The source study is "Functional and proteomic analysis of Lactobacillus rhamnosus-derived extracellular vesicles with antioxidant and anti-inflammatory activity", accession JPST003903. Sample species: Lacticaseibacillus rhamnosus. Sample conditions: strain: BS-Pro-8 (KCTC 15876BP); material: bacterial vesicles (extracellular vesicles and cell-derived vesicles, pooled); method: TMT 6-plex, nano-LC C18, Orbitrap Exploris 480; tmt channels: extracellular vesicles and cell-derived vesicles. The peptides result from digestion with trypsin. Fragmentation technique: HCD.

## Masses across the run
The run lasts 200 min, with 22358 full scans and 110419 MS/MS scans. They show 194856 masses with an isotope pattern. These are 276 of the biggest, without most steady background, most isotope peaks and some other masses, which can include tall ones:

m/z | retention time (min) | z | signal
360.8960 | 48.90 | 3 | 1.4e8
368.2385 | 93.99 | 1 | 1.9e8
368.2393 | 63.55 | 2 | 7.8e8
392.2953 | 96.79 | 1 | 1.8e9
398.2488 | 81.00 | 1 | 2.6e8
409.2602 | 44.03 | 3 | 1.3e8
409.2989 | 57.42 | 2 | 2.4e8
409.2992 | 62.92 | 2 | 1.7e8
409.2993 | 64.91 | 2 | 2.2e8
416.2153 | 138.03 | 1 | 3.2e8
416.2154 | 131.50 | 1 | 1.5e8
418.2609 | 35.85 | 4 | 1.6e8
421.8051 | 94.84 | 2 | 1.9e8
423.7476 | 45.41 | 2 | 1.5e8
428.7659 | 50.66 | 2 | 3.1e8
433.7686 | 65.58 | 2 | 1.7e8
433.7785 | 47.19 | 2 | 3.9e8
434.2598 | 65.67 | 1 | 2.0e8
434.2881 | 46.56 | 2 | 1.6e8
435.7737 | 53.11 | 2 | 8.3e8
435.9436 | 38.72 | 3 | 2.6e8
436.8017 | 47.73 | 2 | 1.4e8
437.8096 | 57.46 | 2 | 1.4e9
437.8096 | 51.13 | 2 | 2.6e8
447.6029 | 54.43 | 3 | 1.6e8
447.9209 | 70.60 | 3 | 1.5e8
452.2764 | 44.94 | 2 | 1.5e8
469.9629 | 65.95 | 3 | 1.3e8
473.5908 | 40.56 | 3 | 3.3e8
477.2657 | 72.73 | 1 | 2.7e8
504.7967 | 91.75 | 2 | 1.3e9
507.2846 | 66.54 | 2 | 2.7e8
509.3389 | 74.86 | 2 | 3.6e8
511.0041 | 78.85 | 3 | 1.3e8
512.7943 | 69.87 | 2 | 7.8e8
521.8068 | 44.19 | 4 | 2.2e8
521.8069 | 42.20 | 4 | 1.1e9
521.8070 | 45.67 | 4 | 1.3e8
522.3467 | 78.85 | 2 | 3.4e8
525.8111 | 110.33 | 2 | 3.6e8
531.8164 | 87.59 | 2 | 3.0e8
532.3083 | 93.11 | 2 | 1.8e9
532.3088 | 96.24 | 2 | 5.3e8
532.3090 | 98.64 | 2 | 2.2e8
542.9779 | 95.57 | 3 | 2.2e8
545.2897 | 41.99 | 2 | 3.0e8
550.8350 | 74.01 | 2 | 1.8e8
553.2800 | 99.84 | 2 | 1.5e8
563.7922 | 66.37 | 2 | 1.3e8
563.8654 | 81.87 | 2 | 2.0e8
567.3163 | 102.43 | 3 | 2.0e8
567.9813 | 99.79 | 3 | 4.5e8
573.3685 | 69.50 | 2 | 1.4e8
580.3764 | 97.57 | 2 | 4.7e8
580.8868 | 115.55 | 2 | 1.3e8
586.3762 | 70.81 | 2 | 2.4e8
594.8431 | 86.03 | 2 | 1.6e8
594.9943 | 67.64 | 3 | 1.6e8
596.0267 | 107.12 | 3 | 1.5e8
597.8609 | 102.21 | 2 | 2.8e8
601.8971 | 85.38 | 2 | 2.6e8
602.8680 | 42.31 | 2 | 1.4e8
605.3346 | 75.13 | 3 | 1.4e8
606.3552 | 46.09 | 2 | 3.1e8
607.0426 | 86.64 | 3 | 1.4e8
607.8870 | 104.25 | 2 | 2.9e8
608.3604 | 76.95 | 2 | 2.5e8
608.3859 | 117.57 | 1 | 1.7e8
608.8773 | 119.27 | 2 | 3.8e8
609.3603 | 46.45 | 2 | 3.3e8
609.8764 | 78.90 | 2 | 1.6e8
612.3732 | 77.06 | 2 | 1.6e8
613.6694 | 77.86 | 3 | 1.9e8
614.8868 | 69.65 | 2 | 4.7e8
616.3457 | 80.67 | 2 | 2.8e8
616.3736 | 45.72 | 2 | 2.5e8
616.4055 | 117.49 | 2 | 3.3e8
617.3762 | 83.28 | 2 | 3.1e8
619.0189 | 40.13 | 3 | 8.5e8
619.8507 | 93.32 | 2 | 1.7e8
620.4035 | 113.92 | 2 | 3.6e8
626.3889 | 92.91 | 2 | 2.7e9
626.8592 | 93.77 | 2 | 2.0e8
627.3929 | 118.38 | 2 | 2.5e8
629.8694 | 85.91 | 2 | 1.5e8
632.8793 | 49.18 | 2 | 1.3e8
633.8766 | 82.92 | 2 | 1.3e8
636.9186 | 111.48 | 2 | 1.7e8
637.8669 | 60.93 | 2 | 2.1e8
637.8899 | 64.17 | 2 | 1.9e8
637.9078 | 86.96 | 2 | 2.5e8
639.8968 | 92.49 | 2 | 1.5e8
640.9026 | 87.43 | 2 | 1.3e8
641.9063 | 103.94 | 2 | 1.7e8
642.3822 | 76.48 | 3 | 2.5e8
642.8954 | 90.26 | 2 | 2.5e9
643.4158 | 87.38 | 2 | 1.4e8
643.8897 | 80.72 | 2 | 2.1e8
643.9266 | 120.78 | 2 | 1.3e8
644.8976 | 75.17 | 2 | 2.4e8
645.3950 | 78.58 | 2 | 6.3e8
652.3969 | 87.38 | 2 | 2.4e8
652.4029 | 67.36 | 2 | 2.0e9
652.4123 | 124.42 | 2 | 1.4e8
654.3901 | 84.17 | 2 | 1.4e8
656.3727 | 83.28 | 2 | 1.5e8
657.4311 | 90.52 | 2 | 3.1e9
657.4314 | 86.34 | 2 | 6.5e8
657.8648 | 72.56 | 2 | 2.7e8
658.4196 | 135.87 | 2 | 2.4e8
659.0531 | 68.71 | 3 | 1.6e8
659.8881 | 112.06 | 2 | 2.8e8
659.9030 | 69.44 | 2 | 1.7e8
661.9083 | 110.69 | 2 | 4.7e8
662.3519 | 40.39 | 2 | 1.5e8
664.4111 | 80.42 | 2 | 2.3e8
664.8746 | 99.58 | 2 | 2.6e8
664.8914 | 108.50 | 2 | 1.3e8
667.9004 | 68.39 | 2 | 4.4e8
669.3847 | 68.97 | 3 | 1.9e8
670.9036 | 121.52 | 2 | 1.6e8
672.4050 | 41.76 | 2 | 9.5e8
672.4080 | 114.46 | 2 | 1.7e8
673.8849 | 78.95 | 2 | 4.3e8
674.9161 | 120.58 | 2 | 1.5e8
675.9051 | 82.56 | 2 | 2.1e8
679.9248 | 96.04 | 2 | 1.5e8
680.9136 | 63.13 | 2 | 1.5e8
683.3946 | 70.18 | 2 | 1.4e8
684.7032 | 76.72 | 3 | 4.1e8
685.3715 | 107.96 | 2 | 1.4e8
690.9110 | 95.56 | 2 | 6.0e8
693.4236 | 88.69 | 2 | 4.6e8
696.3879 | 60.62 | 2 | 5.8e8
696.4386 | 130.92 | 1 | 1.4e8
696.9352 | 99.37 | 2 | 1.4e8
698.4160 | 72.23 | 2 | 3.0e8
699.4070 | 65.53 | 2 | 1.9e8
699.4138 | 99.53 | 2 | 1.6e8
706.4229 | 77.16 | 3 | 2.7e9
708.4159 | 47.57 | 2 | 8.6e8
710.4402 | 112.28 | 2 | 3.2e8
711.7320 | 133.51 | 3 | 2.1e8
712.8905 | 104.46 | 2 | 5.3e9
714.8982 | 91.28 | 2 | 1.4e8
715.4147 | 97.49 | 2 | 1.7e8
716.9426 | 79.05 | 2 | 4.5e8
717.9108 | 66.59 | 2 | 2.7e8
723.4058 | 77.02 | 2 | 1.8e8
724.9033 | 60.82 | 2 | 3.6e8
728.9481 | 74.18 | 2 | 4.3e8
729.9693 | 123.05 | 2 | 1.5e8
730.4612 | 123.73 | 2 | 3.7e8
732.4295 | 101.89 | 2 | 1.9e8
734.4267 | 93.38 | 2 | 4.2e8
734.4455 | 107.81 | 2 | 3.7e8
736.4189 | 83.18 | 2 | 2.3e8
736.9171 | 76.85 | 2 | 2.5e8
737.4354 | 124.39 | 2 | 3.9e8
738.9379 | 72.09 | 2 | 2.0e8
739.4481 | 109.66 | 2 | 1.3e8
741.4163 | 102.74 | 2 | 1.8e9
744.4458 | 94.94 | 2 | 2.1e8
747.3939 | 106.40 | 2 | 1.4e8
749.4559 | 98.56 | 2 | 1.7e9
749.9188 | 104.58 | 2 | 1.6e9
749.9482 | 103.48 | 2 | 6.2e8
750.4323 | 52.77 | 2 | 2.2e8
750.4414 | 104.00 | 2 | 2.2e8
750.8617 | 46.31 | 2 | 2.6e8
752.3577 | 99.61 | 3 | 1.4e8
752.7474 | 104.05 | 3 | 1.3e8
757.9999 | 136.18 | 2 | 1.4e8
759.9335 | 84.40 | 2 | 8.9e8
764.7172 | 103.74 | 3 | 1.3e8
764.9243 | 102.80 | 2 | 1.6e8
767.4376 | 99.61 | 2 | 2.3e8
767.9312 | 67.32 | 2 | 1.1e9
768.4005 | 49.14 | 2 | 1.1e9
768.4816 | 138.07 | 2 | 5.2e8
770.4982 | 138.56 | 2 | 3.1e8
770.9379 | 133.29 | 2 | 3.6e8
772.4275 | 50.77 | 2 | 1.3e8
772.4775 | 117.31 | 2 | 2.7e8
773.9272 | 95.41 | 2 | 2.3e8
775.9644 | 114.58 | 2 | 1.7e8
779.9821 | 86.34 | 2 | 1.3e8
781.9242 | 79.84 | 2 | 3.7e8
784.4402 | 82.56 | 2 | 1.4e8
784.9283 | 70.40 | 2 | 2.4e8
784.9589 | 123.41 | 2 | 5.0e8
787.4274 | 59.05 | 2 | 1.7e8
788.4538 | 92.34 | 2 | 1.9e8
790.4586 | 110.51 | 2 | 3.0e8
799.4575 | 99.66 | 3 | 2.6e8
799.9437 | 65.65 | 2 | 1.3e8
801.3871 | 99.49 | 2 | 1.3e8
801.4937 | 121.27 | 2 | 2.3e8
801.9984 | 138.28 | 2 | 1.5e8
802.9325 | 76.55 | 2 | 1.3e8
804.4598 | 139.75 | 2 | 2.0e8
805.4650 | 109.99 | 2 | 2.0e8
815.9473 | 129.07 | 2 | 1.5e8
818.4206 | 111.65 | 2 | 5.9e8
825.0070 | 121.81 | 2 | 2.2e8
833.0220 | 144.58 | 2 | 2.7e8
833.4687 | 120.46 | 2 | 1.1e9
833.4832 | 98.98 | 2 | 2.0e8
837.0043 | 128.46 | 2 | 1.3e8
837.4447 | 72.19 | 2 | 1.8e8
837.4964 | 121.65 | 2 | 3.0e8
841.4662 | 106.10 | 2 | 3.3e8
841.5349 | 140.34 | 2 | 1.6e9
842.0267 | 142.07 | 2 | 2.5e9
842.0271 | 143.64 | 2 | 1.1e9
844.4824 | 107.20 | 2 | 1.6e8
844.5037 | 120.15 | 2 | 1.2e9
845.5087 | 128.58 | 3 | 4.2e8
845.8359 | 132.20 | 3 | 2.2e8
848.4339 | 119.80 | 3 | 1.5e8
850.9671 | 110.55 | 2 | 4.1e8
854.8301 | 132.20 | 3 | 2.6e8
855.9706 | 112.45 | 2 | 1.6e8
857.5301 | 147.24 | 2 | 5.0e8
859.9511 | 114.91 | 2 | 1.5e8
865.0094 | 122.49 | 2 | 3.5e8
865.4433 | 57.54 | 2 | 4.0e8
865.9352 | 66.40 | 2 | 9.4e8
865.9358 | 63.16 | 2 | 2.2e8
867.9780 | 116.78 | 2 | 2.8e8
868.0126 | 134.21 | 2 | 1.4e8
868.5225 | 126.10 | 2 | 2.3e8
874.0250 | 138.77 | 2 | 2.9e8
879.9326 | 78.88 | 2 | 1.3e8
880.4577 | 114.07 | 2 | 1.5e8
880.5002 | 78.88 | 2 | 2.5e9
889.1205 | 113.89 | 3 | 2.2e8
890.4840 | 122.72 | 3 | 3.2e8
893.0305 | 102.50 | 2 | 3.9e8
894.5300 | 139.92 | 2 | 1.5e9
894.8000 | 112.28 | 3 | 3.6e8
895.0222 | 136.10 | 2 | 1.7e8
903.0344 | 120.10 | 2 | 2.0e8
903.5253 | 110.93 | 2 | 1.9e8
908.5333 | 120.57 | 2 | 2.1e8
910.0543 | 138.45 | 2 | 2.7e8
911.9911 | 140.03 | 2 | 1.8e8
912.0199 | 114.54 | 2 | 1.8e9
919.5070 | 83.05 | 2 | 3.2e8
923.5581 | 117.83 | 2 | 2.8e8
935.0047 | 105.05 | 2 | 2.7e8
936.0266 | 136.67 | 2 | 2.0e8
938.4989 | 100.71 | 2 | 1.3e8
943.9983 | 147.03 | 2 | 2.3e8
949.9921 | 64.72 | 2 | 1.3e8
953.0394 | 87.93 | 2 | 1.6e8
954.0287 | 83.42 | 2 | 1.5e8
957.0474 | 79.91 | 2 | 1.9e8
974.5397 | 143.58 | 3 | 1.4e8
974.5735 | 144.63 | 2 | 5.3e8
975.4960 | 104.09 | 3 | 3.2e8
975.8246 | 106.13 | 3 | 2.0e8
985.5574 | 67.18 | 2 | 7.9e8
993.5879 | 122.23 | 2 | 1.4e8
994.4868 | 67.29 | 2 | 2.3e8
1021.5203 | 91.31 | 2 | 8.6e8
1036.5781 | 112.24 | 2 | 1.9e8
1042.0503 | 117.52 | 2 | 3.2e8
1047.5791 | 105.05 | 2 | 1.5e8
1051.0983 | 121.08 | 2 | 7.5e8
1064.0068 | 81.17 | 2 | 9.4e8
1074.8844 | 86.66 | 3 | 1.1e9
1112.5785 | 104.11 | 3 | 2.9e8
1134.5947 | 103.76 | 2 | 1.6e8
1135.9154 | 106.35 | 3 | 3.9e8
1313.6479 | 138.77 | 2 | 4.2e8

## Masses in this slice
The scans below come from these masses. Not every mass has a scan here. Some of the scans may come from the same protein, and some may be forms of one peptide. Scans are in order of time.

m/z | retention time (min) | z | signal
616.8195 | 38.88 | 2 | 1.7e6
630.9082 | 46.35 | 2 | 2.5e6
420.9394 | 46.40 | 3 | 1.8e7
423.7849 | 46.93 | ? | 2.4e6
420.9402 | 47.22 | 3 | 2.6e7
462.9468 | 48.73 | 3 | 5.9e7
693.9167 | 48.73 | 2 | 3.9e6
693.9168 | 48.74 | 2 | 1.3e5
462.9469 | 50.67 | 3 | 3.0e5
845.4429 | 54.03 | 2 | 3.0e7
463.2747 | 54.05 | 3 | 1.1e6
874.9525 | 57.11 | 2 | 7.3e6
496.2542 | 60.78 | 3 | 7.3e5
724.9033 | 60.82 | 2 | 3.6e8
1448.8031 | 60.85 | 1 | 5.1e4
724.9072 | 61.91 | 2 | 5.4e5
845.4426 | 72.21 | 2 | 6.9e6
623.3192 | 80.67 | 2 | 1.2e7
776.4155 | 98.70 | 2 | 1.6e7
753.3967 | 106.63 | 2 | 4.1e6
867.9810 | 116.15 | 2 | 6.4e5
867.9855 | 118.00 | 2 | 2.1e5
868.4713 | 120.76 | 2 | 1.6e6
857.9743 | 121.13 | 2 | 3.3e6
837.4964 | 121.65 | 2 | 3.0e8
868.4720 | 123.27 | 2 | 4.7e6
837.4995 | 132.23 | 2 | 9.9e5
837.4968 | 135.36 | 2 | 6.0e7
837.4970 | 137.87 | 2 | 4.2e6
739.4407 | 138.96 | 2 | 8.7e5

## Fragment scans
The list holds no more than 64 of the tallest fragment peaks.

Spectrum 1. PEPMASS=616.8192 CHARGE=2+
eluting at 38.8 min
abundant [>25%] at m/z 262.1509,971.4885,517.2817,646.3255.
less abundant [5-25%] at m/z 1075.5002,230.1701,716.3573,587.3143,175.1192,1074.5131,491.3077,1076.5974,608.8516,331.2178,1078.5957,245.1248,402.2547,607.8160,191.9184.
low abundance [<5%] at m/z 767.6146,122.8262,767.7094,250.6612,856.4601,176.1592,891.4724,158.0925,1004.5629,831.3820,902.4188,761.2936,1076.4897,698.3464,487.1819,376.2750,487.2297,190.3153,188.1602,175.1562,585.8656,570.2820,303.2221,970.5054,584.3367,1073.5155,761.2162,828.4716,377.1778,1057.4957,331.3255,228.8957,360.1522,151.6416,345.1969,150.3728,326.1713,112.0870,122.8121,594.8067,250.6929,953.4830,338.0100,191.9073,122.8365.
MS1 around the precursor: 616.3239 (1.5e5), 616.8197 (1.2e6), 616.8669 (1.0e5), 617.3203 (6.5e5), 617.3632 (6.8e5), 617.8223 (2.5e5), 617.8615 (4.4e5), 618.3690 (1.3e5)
Interpreted peaks: imm. R-NH3 (112.0870), y(1)-NH3 (158.0925), y(1) (175.1192), whole tag (230.1701), y(2)-NH3 (245.1248), y(2) (262.1509), a(1) (303.2221), int PLD (326.1713), b(1) (331.2178), y(3)-NH3 (360.1522), y(3) (377.1778), b(2) (402.2547), b(3) (517.2817), y(5) (587.3143), prec-H2O^2+ (607.8160), b(4) (646.3255), y(6)-H2O (698.3464), y(6) (716.3573), a(6) (828.4716), y(7) (831.3820), b(6) (856.4601), y(8) (902.4188), b(7)-H2O (953.4830), b(7) (971.4885)
Top candidate: (+229.16)-TADQ(+0.98)PLDSR (very strong)
Protein: Aminopeptidase (CYJ91_13175, A0AAP8IZ23)

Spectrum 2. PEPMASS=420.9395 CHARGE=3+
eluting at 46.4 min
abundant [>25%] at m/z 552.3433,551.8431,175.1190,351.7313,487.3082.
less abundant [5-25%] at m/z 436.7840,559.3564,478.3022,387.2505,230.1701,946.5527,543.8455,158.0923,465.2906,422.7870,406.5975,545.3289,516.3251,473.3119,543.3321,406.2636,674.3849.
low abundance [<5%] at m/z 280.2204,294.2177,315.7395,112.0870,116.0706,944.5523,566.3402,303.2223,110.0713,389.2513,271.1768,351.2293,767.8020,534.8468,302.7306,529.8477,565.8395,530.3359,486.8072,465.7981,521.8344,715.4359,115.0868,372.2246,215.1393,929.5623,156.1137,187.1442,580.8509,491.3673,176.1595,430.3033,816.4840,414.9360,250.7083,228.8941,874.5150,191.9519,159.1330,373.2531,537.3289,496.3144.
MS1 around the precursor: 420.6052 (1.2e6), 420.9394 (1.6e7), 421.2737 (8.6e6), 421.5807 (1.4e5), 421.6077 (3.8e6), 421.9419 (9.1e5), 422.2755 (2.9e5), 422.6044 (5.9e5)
Interpreted peaks: imm. R-NH3 (112.0870), y(1)-NH3 (158.0923), y(1) (175.1190), whole tag (230.1701), y(2)-NH3 (271.1768), b(1)^2+ (294.2177), b(2)^2+ (351.7313), y(3)-NH3 (372.2246), b(3)^2+ (387.2505), y(3) (389.2513), prec-H2O^3+ (414.9360), b(4)^2+ (436.7840), b(5)-H2O^2+ (478.3022), b(5)^2+ (487.3082), b(6)-H2O^2+ (534.8468), b(6)^2+ (543.8455), y(5) (559.3564), y(6) (674.3849)
Top candidate: (+229.16)-K(+229.16)DAVTLR (very strong)
Protein: Aminopeptidase (CYJ91_13175, A0AAP8IZ23)

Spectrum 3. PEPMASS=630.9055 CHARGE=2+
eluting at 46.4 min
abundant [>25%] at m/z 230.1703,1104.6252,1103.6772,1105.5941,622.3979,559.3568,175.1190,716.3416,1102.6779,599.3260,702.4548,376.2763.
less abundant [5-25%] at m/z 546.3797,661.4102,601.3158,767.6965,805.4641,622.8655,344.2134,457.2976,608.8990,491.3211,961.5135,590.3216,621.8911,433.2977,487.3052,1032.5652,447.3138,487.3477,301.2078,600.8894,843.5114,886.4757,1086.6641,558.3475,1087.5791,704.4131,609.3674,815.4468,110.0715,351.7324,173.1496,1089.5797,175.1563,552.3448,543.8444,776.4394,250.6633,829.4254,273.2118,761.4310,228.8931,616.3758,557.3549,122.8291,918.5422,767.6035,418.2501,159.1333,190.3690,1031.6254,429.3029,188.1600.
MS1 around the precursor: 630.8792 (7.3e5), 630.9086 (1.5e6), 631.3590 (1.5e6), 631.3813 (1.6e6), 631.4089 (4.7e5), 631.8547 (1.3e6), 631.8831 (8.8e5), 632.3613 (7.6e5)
The same neutral mass as scan 2, in a different charge state and at about the same time. Shared peaks include that scan's b(5)^2+, b(6)^2+, y(1) and y(5).
Interpreted peaks: y(1) (175.1190), whole tag (230.1703), b(5)^2+ (487.3052), b(6)^2+ (543.8444), y(5) (559.3568), prec-NH3^2+ (622.3979), b(2) (702.4548)
Top candidate: (+229.16)-K(+229.16)DAVTLR (moderate)
Protein: Aminopeptidase (CYJ91_13175, A0AAP8IZ23), if the peptide is right

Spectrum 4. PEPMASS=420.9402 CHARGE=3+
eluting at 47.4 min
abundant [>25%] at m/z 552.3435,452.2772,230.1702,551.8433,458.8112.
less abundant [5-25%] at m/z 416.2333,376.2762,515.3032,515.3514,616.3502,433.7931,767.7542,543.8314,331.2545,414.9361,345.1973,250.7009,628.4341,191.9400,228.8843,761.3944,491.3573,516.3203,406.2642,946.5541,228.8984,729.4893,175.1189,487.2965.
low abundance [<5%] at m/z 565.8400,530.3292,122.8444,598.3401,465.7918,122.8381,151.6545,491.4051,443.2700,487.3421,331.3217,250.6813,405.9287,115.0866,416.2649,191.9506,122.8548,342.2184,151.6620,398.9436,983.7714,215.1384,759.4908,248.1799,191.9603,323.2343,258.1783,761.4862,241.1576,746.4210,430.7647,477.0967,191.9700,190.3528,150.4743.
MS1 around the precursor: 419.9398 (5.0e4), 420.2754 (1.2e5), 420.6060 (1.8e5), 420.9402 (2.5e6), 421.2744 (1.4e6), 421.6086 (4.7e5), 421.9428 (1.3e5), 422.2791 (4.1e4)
Interpreted peaks: whole tag (230.1702), y(2)-NH3^2+ (258.1783), y(3)^2+ (323.2343), b(1) (345.1973), y(1) (376.2762), prec-H2O^3+ (414.9361), b(2) (416.2333), b(6)^2+ (443.2700), y(6)^2+ (458.8112), b(3) (515.3032), y(2)-NH3 (515.3514), b(4)-H2O (598.3401), b(4) (616.3502), y(3)-NH3 (628.4341), y(4)-NH3 (729.4893)
Top candidate: (+229.16)-DAVTLRK(+229.16) (weak)
Protein: Aminopeptidase (CYJ91_13175, A0AAP8IZ23), if the peptide is right

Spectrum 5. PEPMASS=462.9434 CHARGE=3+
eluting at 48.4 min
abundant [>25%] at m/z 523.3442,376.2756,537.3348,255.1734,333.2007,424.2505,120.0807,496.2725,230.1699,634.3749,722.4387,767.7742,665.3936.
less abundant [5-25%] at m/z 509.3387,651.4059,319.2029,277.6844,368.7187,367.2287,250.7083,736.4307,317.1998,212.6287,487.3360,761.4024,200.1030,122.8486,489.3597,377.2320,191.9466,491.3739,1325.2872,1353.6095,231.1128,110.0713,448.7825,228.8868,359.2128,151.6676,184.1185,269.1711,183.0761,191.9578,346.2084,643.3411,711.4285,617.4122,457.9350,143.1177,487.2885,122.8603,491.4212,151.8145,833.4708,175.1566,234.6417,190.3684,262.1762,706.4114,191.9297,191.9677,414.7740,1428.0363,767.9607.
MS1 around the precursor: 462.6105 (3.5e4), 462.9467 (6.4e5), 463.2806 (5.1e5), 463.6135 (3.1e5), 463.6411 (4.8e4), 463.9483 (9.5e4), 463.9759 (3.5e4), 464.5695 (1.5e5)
Interpreted peaks: imm. H (110.0713), imm. F (120.0807), b(1)^2+ (184.1185), int QA (200.1030), b(2)^2+ (212.6287), whole tag (230.1699), y(2)^2+ (262.1762), b(3)^2+ (269.1711), b(4)^2+ (333.2007), b(1) (367.2287), b(5)^2+ (368.7187), y(1) (376.2756), b(2) (424.2505), a(3) (509.3387), y(2) (523.3442), b(3) (537.3348), y(3)-NH3 (634.3749), y(3) (651.4059), b(4) (665.3936), y(4) (722.4387), b(5) (736.4307), y(5)-NH3 (833.4708)
Top candidate: (+229.16)-HGIQAQFK(+229.16) (strong)
Protein: Aminopeptidase (CYJ91_13175, A0AAP8IZ23)

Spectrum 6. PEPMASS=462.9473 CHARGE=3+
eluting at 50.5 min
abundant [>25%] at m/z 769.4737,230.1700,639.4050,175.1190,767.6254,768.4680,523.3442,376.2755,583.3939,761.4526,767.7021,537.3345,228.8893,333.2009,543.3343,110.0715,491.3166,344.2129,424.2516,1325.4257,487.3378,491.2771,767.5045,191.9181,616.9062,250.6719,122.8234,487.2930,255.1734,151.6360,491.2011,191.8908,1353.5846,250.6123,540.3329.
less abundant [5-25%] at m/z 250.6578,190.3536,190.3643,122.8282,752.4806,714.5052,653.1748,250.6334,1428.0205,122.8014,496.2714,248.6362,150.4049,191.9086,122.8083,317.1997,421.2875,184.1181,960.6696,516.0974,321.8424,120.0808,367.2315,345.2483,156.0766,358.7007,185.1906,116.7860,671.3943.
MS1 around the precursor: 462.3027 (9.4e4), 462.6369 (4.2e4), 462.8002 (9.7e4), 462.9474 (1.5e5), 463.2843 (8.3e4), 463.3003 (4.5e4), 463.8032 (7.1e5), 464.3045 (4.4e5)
The same precursor as scan 5, but 2 min later. The peaks in common include that scan's b(1), b(1)^2+, b(2), b(3), b(4)^2+, y(1) and y(2).
Interpreted peaks: imm. H (110.0715), imm. F (120.0808), b(1)^2+ (184.1181), whole tag (230.1700), b(4)^2+ (333.2009), b(1) (367.2315), y(1) (376.2755), b(2) (424.2516), y(2) (523.3442), b(3) (537.3345)
Top candidate: (+229.16)-HGIQAQFK(+229.16) (strong)
Protein: Aminopeptidase (CYJ91_13175, A0AAP8IZ23)

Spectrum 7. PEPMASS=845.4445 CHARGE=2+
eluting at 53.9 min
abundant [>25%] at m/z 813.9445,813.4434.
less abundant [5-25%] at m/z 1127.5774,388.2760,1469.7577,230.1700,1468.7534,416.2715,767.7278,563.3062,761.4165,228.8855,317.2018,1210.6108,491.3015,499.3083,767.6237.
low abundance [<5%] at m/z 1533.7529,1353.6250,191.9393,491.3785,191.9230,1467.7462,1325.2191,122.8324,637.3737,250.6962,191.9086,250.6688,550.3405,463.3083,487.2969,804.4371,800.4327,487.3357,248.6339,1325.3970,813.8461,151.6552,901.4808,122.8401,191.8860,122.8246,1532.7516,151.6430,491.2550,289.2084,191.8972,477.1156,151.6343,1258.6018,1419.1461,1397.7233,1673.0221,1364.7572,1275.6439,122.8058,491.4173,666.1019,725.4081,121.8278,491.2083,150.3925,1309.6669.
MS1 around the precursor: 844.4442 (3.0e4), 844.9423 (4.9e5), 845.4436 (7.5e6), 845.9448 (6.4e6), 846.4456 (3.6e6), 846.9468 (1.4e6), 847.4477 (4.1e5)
Interpreted peaks: whole tag (230.1700), a(1) (289.2084), b(1) (317.2018), a(2) (388.2760), b(2) (416.2715), y(2) (463.3083), b(3)-CH4SO (499.3083), y(3) (550.3405), b(3) (563.3062), y(4) (637.3737), b(5)-CH4SO (725.4081), y(5) (800.4327), prec-CH4SO^2+ (813.4434), prec-CH4SO^2+ M+1 (813.9445), y(6) (901.4808), y(8) (1127.5774), y(9)-CH4SO (1210.6108)
Top candidate: (+229.16)-SVM(+15.99)PETYSSSK(+229.16) (very strong)
Protein: Aminopeptidase (CYJ91_13175, A0AAP8IZ23)

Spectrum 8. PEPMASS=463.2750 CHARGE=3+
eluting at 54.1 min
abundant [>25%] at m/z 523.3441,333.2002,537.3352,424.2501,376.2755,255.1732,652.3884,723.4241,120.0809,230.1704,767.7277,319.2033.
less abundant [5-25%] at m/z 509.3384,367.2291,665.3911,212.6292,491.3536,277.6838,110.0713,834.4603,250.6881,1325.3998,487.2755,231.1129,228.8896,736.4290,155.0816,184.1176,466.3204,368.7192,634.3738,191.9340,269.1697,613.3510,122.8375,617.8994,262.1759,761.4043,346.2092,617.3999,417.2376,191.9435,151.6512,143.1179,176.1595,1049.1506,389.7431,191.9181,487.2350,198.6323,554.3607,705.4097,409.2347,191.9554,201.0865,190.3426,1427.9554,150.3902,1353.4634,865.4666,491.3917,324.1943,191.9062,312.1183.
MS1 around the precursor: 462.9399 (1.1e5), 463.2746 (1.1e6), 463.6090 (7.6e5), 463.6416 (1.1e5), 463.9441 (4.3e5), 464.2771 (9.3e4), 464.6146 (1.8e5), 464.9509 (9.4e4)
Compared with scan 6, this peptide measures about 0.98 Da heavier. Shared peaks include scan 6's b(1), b(1)^2+, b(2), b(3), b(4)^2+, y(1) and y(2).
Interpreted peaks: imm. H (110.0713), imm. F (120.0809), b(1)^2+ (184.1176), int AQ(+0.98) (201.0865), b(2)^2+ (212.6292), whole tag (230.1704), y(2)^2+ (262.1759), b(3)^2+ (269.1697), b(4)-H2O^2+ (324.1943), b(4)^2+ (333.2002), b(1) (367.2291), b(5)^2+ (368.7192), y(1) (376.2755), b(2) (424.2501), a(3) (509.3384), y(2) (523.3441), b(3) (537.3352), y(3)-H2O (634.3738), y(3) (652.3884), b(4) (665.3911), y(4)-H2O (705.4097), y(4) (723.4241), b(5) (736.4290), y(5)-NH3 (834.4603), b(6) (865.4666)
Top candidate: (+229.16)-HGIQAQ(+0.98)FK(+229.16) (very strong)
Protein: Aminopeptidase (CYJ91_13175, A0AAP8IZ23)

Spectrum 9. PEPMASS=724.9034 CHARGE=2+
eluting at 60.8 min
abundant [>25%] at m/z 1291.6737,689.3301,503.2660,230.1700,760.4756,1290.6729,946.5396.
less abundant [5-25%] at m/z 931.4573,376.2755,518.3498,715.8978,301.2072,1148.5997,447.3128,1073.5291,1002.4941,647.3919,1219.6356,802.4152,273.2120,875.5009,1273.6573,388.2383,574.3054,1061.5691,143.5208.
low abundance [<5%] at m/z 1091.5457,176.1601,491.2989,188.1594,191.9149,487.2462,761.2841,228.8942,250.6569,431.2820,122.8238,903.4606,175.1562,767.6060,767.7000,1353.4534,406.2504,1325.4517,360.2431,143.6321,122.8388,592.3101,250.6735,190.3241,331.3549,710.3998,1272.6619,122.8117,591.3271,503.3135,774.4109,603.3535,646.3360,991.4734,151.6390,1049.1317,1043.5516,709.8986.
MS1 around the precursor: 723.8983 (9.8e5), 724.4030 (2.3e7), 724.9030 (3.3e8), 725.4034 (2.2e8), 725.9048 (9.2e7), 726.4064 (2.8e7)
Interpreted peaks: whole tag (230.1700), a(1) (273.2120), b(1) (301.2072), a(2) (360.2431), y(1) (376.2755), b(2) (388.2383), y(2) (447.3128), b(3) (503.2660), y(3) (518.3498), b(4) (574.3054), y(4) (647.3919), b(5) (689.3301), prec-H2O^2+ (715.8978), y(5) (760.4756), b(6) (802.4152), y(6) (875.5009), a(7) (903.4606), b(7) (931.4573), y(7) (946.5396), b(8) (1002.4941), y(8)-H2O (1043.5516), y(8) (1061.5691), b(9) (1073.5291), y(9) (1148.5997)
Top candidate: (+229.16)-ASDADIEAAK(+229.16) (very strong)
Protein: Aminopeptidase (CYJ91_13175, A0AAP8IZ23)

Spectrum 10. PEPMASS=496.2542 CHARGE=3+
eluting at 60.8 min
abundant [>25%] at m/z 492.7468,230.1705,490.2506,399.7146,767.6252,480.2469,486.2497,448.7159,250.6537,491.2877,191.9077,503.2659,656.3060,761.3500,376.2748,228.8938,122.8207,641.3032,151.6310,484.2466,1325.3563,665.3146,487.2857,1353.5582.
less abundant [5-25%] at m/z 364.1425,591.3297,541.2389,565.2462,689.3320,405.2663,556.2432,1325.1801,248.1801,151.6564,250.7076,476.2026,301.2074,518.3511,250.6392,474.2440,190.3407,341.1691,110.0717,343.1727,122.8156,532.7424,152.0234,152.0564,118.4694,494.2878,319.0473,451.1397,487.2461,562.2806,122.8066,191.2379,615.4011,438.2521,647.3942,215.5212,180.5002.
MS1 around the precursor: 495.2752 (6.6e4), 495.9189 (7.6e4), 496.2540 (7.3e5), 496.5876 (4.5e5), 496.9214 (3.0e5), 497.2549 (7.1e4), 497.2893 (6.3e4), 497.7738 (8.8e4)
Against scan 9, the neutral mass is about 37.95 Da heavier. Shared peaks include that scan's b(1), b(3), b(5), y(1) and y(3).
Interpreted peaks: whole tag (230.1705), b(1) (301.2074), y(4)^2+ (343.1727), y(1) (376.2748), y(5)^2+ (399.7146), y(6)-NH3^2+ (448.7159), prec-H2O^3+ (490.2506), y(7)^2+ (492.7468), b(3) (503.2659), y(3) (518.3511), b(5) (689.3320)
Top candidate: (+229.16)-ASDADIEAAK(+229.16) and a calcium ion in place of two protons (+37.947 Da), position not fixed by the fragments (strong)
Protein: Aminopeptidase (CYJ91_13175, A0AAP8IZ23)

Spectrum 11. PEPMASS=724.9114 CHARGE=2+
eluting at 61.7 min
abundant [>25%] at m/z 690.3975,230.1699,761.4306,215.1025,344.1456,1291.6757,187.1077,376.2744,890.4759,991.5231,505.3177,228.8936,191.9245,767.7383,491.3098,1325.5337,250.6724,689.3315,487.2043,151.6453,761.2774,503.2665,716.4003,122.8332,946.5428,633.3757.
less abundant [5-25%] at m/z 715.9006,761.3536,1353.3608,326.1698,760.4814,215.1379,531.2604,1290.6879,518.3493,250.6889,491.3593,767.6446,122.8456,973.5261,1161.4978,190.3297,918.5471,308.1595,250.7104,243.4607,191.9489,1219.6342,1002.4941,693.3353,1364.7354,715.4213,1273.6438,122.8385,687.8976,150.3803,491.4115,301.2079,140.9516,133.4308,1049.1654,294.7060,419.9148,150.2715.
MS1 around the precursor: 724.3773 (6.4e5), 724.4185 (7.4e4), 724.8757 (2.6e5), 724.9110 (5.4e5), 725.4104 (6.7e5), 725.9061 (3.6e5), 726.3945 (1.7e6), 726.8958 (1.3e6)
The same precursor as scan 9. The peaks in common include that scan's b(1), b(3), b(5), b(8), y(1), y(3), y(5) and y(7).
Interpreted peaks: whole tag (230.1699), b(1) (301.2079), y(1) (376.2744), b(3) (503.2665), y(3) (518.3493), b(5) (689.3315), prec-H2O^2+ (715.9006), prec-H2O^2+ M+1 (716.4003), y(5) (760.4814), y(7) (946.5428), b(8) (1002.4941)
Top candidate: (+229.16)-ASDADIEAAK(+229.16) (strong)
Protein: Aminopeptidase (CYJ91_13175, A0AAP8IZ23)

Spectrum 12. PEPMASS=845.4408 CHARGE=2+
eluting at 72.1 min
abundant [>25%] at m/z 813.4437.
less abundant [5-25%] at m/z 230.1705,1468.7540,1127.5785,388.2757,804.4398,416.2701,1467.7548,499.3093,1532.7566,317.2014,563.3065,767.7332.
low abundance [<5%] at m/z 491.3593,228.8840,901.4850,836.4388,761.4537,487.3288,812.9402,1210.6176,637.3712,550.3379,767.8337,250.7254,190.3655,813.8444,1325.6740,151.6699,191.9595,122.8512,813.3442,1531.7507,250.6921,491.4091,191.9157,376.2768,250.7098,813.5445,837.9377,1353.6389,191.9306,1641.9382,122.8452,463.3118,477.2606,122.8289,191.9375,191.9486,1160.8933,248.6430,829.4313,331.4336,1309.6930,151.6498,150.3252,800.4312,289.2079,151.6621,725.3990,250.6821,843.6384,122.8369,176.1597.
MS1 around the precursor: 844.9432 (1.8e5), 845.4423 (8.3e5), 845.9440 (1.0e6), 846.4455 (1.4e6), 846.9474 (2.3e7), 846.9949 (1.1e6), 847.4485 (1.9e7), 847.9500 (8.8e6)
Same precursor as scan 7, but 18 min later. Shared peaks include that scan's b(2), b(3), y(2), y(3), y(4), y(5), y(6) and y(8).
Interpreted peaks: whole tag (230.1705), a(1) (289.2079), b(1) (317.2014), y(1) (376.2768), a(2) (388.2757), b(2) (416.2701), y(2) (463.3118), b(3)-CH4SO (499.3093), y(3) (550.3379), b(3) (563.3065), y(4) (637.3712), b(5)-CH4SO (725.3990), y(5) (800.4312), prec-CH4SO^2+ (813.4437), prec-H2O^2+ (836.4388), y(6) (901.4850), y(8) (1127.5785), y(9)-CH4SO (1210.6176)
Top candidate: (+229.16)-SVM(+15.99)PETYSSSK(+229.16) (very strong)
Protein: Aminopeptidase (CYJ91_13175, A0AAP8IZ23)

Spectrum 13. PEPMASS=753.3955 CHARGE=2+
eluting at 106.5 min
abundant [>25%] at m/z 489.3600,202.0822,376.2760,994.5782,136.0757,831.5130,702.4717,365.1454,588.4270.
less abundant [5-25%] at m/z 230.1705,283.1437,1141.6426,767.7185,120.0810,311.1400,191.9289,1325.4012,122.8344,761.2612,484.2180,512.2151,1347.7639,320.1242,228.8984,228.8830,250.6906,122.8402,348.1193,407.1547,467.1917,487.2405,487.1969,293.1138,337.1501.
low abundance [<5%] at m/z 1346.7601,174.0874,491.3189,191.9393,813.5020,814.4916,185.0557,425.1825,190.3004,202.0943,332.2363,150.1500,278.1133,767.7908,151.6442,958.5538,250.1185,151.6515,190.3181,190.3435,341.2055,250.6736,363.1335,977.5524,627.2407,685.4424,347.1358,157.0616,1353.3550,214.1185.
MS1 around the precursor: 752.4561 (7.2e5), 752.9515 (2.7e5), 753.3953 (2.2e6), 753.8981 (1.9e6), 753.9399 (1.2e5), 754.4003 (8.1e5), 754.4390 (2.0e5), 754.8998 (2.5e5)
Interpreted peaks: imm. F (120.0810), imm. Y (136.0757), a(2) (174.0874), b(2)-NH3 (185.0557), b(2) (202.0822), int NV (214.1185), whole tag (230.1705), int NY-CO (250.1185), int NY (278.1133), int YF-CO (283.1437), int YE (293.1138), int YF (311.1400), a(3) (337.1501), b(3)-H2O (347.1358), b(3)-NH3 (348.1193), b(3) (365.1454), y(1) (376.2760), int YEN (407.1547), int NYF (425.1825), a(4) (484.2180), y(2) (489.3600), b(4) (512.2151), y(3) (588.4270), y(4)-NH3 (685.4424), y(4) (702.4717), y(5)-H2O (813.5020), y(5)-NH3 (814.4916), y(5) (831.5130), y(6)-NH3 (977.5524), y(6) (994.5782), y(7) (1141.6426)
Top candidate: SNYFYENVLK(+229.16) (very strong)
Protein: Aminopeptidase (CYJ91_13175, A0AAP8IZ23)

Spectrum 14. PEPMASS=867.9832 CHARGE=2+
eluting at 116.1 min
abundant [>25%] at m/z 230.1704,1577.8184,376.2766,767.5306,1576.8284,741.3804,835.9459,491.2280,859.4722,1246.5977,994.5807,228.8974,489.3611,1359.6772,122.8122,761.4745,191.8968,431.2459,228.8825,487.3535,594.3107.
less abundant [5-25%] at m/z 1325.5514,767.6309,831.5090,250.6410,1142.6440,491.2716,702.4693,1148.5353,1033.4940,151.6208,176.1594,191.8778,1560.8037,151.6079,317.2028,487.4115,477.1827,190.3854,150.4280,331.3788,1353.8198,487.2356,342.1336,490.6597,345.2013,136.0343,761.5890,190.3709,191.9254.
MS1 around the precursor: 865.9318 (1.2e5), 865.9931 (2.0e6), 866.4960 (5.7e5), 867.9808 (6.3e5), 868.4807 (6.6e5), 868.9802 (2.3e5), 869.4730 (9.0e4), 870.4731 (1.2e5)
Against scan 13, the neutral mass is about 229.18 Da heavier. The peaks in common include that scan's y(1), y(2), y(4), y(5) and y(6). Shifted by that mass: scan 13's b(3) to 594.3107, b(4) to 741.3804.
Interpreted peaks: whole tag (230.1704), b(1) (317.2028), y(1) (376.2766), b(2) (431.2459), y(2) (489.3611), b(3) (594.3107), y(4) (702.4693), b(4) (741.3804), y(5) (831.5090), prec-NH3^2+ (859.4722), y(6) (994.5807), b(6) (1033.4940), b(8) (1246.5977), b(9) (1359.6772)
Top candidate: (+229.16)-SNYFYENVLK(+229.16) (very strong)
Protein: Aminopeptidase (CYJ91_13175, A0AAP8IZ23)

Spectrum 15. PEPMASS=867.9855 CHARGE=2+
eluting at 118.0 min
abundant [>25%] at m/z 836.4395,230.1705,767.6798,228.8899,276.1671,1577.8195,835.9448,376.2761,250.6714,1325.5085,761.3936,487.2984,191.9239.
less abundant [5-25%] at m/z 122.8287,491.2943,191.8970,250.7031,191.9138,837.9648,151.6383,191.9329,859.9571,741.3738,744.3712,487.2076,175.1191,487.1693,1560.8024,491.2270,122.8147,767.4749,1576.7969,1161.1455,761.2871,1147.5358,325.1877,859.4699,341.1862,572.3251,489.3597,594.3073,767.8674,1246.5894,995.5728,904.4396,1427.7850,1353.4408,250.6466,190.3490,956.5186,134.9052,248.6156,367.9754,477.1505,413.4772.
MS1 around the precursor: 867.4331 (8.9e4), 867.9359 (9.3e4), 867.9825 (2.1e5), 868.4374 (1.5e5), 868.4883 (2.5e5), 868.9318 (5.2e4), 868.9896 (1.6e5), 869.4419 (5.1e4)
The same precursor as scan 14, but 2 min later. Recurring here: scan 14's b(3), b(4), b(8), y(1) and y(2).
Interpreted peaks: whole tag (230.1705), y(1) (376.2761), y(2) (489.3597), b(3) (594.3073), b(4) (741.3738), prec-NH3^2+ (859.4699), b(5) (904.4396), b(7) (1147.5358), b(8) (1246.5894)
Top candidate: (+229.16)-SNYFYENVLK(+229.16) (strong)
Protein: Aminopeptidase (CYJ91_13175, A0AAP8IZ23)

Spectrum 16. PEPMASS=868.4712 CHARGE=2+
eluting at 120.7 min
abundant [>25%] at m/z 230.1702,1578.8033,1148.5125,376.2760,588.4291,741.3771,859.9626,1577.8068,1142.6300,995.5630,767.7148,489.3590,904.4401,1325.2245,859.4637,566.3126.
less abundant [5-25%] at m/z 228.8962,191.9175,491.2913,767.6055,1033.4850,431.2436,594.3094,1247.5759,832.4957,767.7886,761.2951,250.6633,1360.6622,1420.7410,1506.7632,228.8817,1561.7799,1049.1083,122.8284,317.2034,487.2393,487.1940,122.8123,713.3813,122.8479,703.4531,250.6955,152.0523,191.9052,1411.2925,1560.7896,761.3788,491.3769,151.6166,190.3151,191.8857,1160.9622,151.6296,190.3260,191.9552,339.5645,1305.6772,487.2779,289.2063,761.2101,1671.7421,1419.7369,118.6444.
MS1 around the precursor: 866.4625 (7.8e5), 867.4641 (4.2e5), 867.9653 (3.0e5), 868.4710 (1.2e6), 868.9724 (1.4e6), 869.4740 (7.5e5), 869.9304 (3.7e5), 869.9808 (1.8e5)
Against scan 15, this peptide measures about 0.97 Da heavier. Recurring here: scan 15's b(3), b(4), b(5), y(1) and y(2). Moved by the same mass: scan 15's b(7) to 1148.5125, b(8) to 1247.5759.
Interpreted peaks: whole tag (230.1702), a(1) (289.2063), b(1) (317.2034), y(1) (376.2760), b(2) (431.2436), y(2) (489.3590), a(3) (566.3126), y(3) (588.4291), b(3) (594.3094), y(4) (703.4531), a(4) (713.3813), b(4) (741.3771), y(5) (832.4957), prec-H2O^2+ (859.4637), prec-NH3^2+ (859.9626), b(5) (904.4401), y(6) (995.5630), b(6) (1033.4850), y(7) (1142.6300), b(7) (1148.5125), b(8) (1247.5759), b(9) (1360.6622), y(9) (1419.7369)
Top candidate: (+229.16)-SNYFYEN(+0.98)VLK(+229.16) (very strong)
Protein: Aminopeptidase (CYJ91_13175, A0AAP8IZ23)

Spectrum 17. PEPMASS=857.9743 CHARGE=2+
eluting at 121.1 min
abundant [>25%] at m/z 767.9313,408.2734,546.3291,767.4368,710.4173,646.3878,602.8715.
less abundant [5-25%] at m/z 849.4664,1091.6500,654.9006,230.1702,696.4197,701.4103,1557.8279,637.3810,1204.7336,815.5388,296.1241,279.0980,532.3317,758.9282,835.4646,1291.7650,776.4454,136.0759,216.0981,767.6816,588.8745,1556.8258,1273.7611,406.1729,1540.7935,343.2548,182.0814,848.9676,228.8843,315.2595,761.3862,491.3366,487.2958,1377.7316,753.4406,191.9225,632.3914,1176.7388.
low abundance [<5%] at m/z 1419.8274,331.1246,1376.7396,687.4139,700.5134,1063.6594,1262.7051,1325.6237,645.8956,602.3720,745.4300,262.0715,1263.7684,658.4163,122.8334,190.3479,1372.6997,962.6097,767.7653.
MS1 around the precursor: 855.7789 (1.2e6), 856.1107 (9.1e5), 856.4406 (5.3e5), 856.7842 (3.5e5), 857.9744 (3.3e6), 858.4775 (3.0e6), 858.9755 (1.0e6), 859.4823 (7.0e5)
Interpreted peaks: imm. Y (136.0759), y(1) (182.0814), int SQ (216.0981), whole tag (230.1702), y(2)-NH3 (279.0980), y(2) (296.1241), a(1) (315.2595), b(1) (343.2548), y(3)-H2O (406.1729), b(5)^2+ (546.3291), b(6)^2+ (602.8715), b(7)-H2O^2+ (637.3810), b(7)^2+ (646.3878), b(2) (700.5134), b(8)-H2O^2+ (701.4103), b(8)^2+ (710.4173), b(9)-NH3^2+ (758.9282), b(9)^2+ (767.4368), b(3) (815.5388), prec-H2O^2+ (848.9676), prec-NH3^2+ (849.4664), b(4) (962.6097), a(5) (1063.6594), b(5) (1091.6500), a(6) (1176.7388), b(6) (1204.7336), a(7) (1263.7684), b(7)-H2O (1273.7611), b(7) (1291.7650), y(9) (1372.6997), b(8) (1419.8274)
Top candidate: (+229.16)-IK(+229.16)DFELSQNY (very strong)
Protein: Aminopeptidase (CYJ91_13175, A0AAP8IZ23)

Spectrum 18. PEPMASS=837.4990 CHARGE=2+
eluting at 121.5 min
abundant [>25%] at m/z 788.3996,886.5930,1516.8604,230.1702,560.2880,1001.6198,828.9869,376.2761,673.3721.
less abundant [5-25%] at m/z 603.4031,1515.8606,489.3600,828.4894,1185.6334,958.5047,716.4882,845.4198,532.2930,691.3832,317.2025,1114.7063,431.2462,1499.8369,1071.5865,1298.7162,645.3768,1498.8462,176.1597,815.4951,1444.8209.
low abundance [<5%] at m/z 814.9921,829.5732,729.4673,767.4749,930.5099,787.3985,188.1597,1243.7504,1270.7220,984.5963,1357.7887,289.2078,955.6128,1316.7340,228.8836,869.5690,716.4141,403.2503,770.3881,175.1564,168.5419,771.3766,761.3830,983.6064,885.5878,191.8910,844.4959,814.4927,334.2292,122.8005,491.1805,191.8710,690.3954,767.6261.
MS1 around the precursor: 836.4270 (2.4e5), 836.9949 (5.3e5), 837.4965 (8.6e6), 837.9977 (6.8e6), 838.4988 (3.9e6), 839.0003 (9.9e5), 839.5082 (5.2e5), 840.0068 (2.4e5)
Interpreted peaks: whole tag (230.1702), a(1) (289.2078), b(1) (317.2025), y(1) (376.2761), a(2) (403.2503), b(2) (431.2462), y(2) (489.3600), a(3) (532.2930), b(3) (560.2880), y(3) (603.4031), a(4) (645.3768), b(4) (673.3721), y(4) (716.4882), b(5)-H2O (770.3881), b(5)-NH3 (771.3766), b(5) (788.3996), prec-H2O^2+ (828.4894), prec-NH3^2+ (828.9869), y(5) (829.5732), b(6) (845.4198), y(6)-NH3 (869.5690), y(6) (886.5930), a(7) (930.5099), b(7) (958.5047), y(7)-NH3 (984.5963), y(7) (1001.6198), b(8) (1071.5865), y(8) (1114.7063), b(9) (1185.6334), y(9) (1243.7504), a(10) (1270.7220), b(10) (1298.7162), y(10) (1357.7887)
Top candidate: (+229.16)-SNELN(+0.98)GLLNLK(+229.16) (very strong)
Protein: Aminopeptidase (CYJ91_13175, A0AAP8IZ23)

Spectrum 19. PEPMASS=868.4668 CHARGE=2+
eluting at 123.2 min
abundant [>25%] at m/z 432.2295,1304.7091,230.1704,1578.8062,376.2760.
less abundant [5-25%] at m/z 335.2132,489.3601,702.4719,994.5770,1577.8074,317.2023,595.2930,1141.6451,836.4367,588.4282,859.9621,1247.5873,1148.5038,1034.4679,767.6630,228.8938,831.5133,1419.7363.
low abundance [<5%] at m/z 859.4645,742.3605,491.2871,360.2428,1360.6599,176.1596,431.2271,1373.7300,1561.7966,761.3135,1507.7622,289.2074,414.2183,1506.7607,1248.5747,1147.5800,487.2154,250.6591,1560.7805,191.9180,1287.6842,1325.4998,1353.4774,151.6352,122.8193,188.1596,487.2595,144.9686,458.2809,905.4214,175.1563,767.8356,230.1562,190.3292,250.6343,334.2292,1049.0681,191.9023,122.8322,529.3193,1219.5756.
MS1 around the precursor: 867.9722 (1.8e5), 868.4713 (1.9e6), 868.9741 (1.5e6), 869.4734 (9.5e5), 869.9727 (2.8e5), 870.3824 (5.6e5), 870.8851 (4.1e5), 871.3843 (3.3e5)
Same precursor as scan 16, but 2 min later. A modification may sit on another residue here, which would move the fragments between the two sites. Shared peaks include that scan's b(1), b(7), b(8), b(9), y(1), y(2), y(3) and y(9).
Interpreted peaks: whole tag (230.1704), a(1) (289.2074), b(1) (317.2023), y(1) (376.2760), b(2)-H2O (414.2183), b(2) (432.2295), y(2) (489.3601), y(3) (588.4282), b(3) (595.2930), y(4) (702.4719), b(4) (742.3605), y(5) (831.5133), prec-H2O^2+ (859.4645), prec-NH3^2+ (859.9621), b(5) (905.4214), y(6) (994.5770), b(6) (1034.4679), y(7) (1141.6451), b(7) (1148.5038), a(8) (1219.5756), b(8) (1247.5873), y(8)-NH3 (1287.6842), y(8) (1304.7091), b(9) (1360.6599), y(9) (1419.7363)
Top candidate: (+229.16)-SN(+0.98)YFYENVLK(+229.16) (very strong)
Protein: Aminopeptidase (CYJ91_13175, A0AAP8IZ23)

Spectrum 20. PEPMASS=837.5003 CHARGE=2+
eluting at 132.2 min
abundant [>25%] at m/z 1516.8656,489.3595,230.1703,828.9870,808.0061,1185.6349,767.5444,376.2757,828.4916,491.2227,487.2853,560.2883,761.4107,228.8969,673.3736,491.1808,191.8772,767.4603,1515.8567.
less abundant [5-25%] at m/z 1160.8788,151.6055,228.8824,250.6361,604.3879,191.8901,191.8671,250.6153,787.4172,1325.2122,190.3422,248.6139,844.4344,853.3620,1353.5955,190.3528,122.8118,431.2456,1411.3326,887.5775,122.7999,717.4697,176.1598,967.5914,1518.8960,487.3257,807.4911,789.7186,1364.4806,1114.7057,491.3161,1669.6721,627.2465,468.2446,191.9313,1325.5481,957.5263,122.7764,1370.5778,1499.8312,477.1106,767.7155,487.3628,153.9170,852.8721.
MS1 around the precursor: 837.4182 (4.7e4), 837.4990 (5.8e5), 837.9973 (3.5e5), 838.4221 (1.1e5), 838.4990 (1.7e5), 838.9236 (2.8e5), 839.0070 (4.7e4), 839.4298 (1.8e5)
The same precursor as scan 18, but 11 min later. A modification may sit on another residue here, which would move the fragments between the two sites. Recurring here: that scan's b(2), b(3), b(4), b(9), y(1), y(2) and y(8).
Interpreted peaks: whole tag (230.1703), y(1) (376.2757), b(2) (431.2456), y(2) (489.3595), b(3) (560.2883), y(3) (604.3879), b(4) (673.3736), y(4) (717.4697), b(5) (787.4172), prec-H2O^2+ (828.4916), prec-NH3^2+ (828.9870), b(6) (844.4344), y(6) (887.5775), b(7) (957.5263), y(8) (1114.7057), b(9) (1185.6349)
Top candidate: (+229.16)-SNELNGLLN(+0.98)LK(+229.16) (very strong)
Protein: Aminopeptidase (CYJ91_13175, A0AAP8IZ23)

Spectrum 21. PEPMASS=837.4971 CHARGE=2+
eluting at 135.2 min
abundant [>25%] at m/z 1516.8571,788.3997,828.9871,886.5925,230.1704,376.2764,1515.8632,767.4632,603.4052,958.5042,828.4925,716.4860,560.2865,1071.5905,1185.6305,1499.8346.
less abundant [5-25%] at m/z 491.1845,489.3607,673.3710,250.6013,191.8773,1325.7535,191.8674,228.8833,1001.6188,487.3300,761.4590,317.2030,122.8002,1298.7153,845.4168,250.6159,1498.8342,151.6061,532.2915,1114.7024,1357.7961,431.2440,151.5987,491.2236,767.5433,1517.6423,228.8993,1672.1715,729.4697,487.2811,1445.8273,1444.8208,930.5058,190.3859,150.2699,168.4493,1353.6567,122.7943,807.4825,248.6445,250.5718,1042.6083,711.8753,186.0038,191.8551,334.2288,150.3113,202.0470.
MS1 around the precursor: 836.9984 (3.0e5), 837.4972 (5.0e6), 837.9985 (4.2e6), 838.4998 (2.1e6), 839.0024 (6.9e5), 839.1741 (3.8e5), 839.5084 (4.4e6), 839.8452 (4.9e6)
The same precursor as scan 18, but 14 min later. Shared peaks include scan 18's y(1), y(2), y(3), y(4), y(6), y(7), y(8) and y(10).
Interpreted peaks: whole tag (230.1704), b(1) (317.2030), y(1) (376.2764), b(2) (431.2440), y(2) (489.3607), a(3) (532.2915), b(3) (560.2865), y(3) (603.4052), b(4) (673.3710), y(4) (716.4860), b(5) (788.3997), prec-H2O^2+ (828.4925), prec-NH3^2+ (828.9871), b(6) (845.4168), y(6) (886.5925), a(7) (930.5058), b(7) (958.5042), y(7) (1001.6188), b(8) (1071.5905), y(8) (1114.7024), b(9) (1185.6305), b(10) (1298.7153), y(10) (1357.7961)
Top candidate: (+229.16)-SNELN(+0.98)GLLNLK(+229.16) (very strong)
Protein: Aminopeptidase (CYJ91_13175, A0AAP8IZ23)

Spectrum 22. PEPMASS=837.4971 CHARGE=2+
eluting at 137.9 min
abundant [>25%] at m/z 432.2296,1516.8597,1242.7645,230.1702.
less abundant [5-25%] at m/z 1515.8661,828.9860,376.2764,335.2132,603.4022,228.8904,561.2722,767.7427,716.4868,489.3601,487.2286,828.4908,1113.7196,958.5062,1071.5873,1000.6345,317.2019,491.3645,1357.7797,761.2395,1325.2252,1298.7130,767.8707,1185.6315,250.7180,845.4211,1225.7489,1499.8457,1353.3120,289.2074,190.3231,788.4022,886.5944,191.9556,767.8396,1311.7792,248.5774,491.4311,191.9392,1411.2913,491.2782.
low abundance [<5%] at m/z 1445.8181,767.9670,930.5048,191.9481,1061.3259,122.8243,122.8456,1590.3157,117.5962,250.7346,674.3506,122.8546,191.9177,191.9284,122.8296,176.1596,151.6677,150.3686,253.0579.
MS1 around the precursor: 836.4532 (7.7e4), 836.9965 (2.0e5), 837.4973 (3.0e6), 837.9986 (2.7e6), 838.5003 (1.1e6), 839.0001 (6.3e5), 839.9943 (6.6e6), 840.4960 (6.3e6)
Same precursor as scan 21, but 3 min later. A modification may sit on another residue here, which would move the fragments between the two sites. The peaks in common include scan 21's b(9), b(10), y(1), y(2), y(3), y(4), y(6) and y(10).
Interpreted peaks: whole tag (230.1702), a(1) (289.2074), b(1) (317.2019), y(1) (376.2764), b(2) (432.2296), y(2) (489.3601), b(3) (561.2722), y(3) (603.4022), b(4) (674.3506), y(4) (716.4868), b(5) (788.4022), prec-H2O^2+ (828.4908), prec-NH3^2+ (828.9860), b(6) (845.4211), y(6) (886.5944), a(7) (930.5048), b(7) (958.5062), y(7) (1000.6345), b(8) (1071.5873), y(8) (1113.7196), b(9) (1185.6315), y(9) (1242.7645), b(10) (1298.7130), y(10) (1357.7797)
Top candidate: (+229.16)-SN(+0.98)ELNGLLNLK(+229.16) (very strong)
Protein: Aminopeptidase (CYJ91_13175, A0AAP8IZ23)

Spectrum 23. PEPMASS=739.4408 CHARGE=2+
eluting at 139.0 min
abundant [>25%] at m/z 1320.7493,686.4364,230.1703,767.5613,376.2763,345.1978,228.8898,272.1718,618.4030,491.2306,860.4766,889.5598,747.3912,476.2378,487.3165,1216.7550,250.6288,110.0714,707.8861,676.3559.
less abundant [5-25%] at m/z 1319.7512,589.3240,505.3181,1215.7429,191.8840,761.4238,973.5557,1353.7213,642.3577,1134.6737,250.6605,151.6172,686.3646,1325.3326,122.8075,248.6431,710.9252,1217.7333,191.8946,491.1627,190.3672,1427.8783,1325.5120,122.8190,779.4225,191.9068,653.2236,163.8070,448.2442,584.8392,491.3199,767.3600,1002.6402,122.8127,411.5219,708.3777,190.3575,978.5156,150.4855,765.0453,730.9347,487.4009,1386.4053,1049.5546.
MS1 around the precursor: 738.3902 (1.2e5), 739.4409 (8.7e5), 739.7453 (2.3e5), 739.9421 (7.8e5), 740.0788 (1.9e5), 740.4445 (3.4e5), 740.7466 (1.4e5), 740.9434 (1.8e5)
Interpreted peaks: whole tag (230.1703), b(1) (345.1978), y(1) (376.2763), a(2) (448.2442), b(2) (476.2378), y(2) (505.3181), b(3) (589.3240), y(3) (618.4030), b(4) (676.3559), b(5) (747.3912), b(6) (860.4766), y(6) (889.5598), b(7) (973.5557), y(7) (1002.6402)
Top candidate: (+229.16)-DMLSALIEK(+229.16) (very strong)
Protein: Aminopeptidase (CYJ91_13175, A0AAP8IZ23)

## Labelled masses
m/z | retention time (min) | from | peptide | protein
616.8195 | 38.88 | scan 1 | (+229.16)-TADQ(+0.98)PLDSR | Aminopeptidase (A0AAP8IZ23)
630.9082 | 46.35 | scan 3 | (+229.16)-K(+229.16)DAVTLR (uncertain) | Aminopeptidase (A0AAP8IZ23), if the peptide is right
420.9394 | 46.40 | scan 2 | (+229.16)-K(+229.16)DAVTLR | Aminopeptidase (A0AAP8IZ23)
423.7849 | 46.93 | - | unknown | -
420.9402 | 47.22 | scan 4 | (+229.16)-DAVTLRK(+229.16) (uncertain) | Aminopeptidase (A0AAP8IZ23), if the peptide is right
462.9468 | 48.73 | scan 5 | (+229.16)-HGIQAQFK(+229.16) | Aminopeptidase (A0AAP8IZ23)
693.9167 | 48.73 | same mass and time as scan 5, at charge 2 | (+229.16)-HGIQAQFK(+229.16) | Aminopeptidase (A0AAP8IZ23)
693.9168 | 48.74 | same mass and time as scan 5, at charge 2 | (+229.16)-HGIQAQFK(+229.16) | Aminopeptidase (A0AAP8IZ23)
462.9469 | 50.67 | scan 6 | (+229.16)-HGIQAQFK(+229.16) | Aminopeptidase (A0AAP8IZ23)
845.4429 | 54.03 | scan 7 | (+229.16)-SVM(+15.99)PETYSSSK(+229.16) | Aminopeptidase (A0AAP8IZ23)
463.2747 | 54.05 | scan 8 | (+229.16)-HGIQAQ(+0.98)FK(+229.16) | Aminopeptidase (A0AAP8IZ23)
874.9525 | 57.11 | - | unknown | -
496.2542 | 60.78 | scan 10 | (+229.16)-ASDADIEAAK(+229.16) and a calcium ion in place of two protons (+37.947 Da), position not fixed by the fragments | Aminopeptidase (A0AAP8IZ23)
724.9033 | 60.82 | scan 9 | (+229.16)-ASDADIEAAK(+229.16) | Aminopeptidase (A0AAP8IZ23)
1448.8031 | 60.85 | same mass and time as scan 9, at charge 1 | (+229.16)-ASDADIEAAK(+229.16) | Aminopeptidase (A0AAP8IZ23)
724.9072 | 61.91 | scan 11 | (+229.16)-ASDADIEAAK(+229.16) | Aminopeptidase (A0AAP8IZ23)
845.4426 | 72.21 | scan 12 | (+229.16)-SVM(+15.99)PETYSSSK(+229.16) | Aminopeptidase (A0AAP8IZ23)
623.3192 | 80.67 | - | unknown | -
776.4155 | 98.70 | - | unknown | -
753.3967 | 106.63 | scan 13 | SNYFYENVLK(+229.16) | Aminopeptidase (A0AAP8IZ23)
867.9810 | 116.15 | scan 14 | (+229.16)-SNYFYENVLK(+229.16) | Aminopeptidase (A0AAP8IZ23)
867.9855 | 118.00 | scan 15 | (+229.16)-SNYFYENVLK(+229.16) | Aminopeptidase (A0AAP8IZ23)
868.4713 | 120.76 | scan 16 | (+229.16)-SNYFYEN(+0.98)VLK(+229.16) | Aminopeptidase (A0AAP8IZ23)
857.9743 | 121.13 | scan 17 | (+229.16)-IK(+229.16)DFELSQNY | Aminopeptidase (A0AAP8IZ23)
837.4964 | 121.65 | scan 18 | (+229.16)-SNELN(+0.98)GLLNLK(+229.16) | Aminopeptidase (A0AAP8IZ23)
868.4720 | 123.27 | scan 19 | (+229.16)-SN(+0.98)YFYENVLK(+229.16) | Aminopeptidase (A0AAP8IZ23)
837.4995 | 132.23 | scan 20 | (+229.16)-SNELNGLLN(+0.98)LK(+229.16) | Aminopeptidase (A0AAP8IZ23)
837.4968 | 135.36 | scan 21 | (+229.16)-SNELN(+0.98)GLLNLK(+229.16) | Aminopeptidase (A0AAP8IZ23)
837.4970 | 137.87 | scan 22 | (+229.16)-SN(+0.98)ELNGLLNLK(+229.16) | Aminopeptidase (A0AAP8IZ23)
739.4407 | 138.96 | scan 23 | (+229.16)-DMLSALIEK(+229.16) | Aminopeptidase (A0AAP8IZ23)

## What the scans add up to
- Scans 1, 2, 5, 6, 7, 8, 9, 10, 11, 12, 13, 14, 15, 16, 17, 18, 19, 20, 21, 22 and 23: 9 peptides of Aminopeptidase (CYJ91_13175, A0AAP8IZ23). These scans cover residues 81-98, 108-126, 143-151, 158-179, 182-188 and 195-204 of its 448 residues. Scans 3 and 4 may belong here too.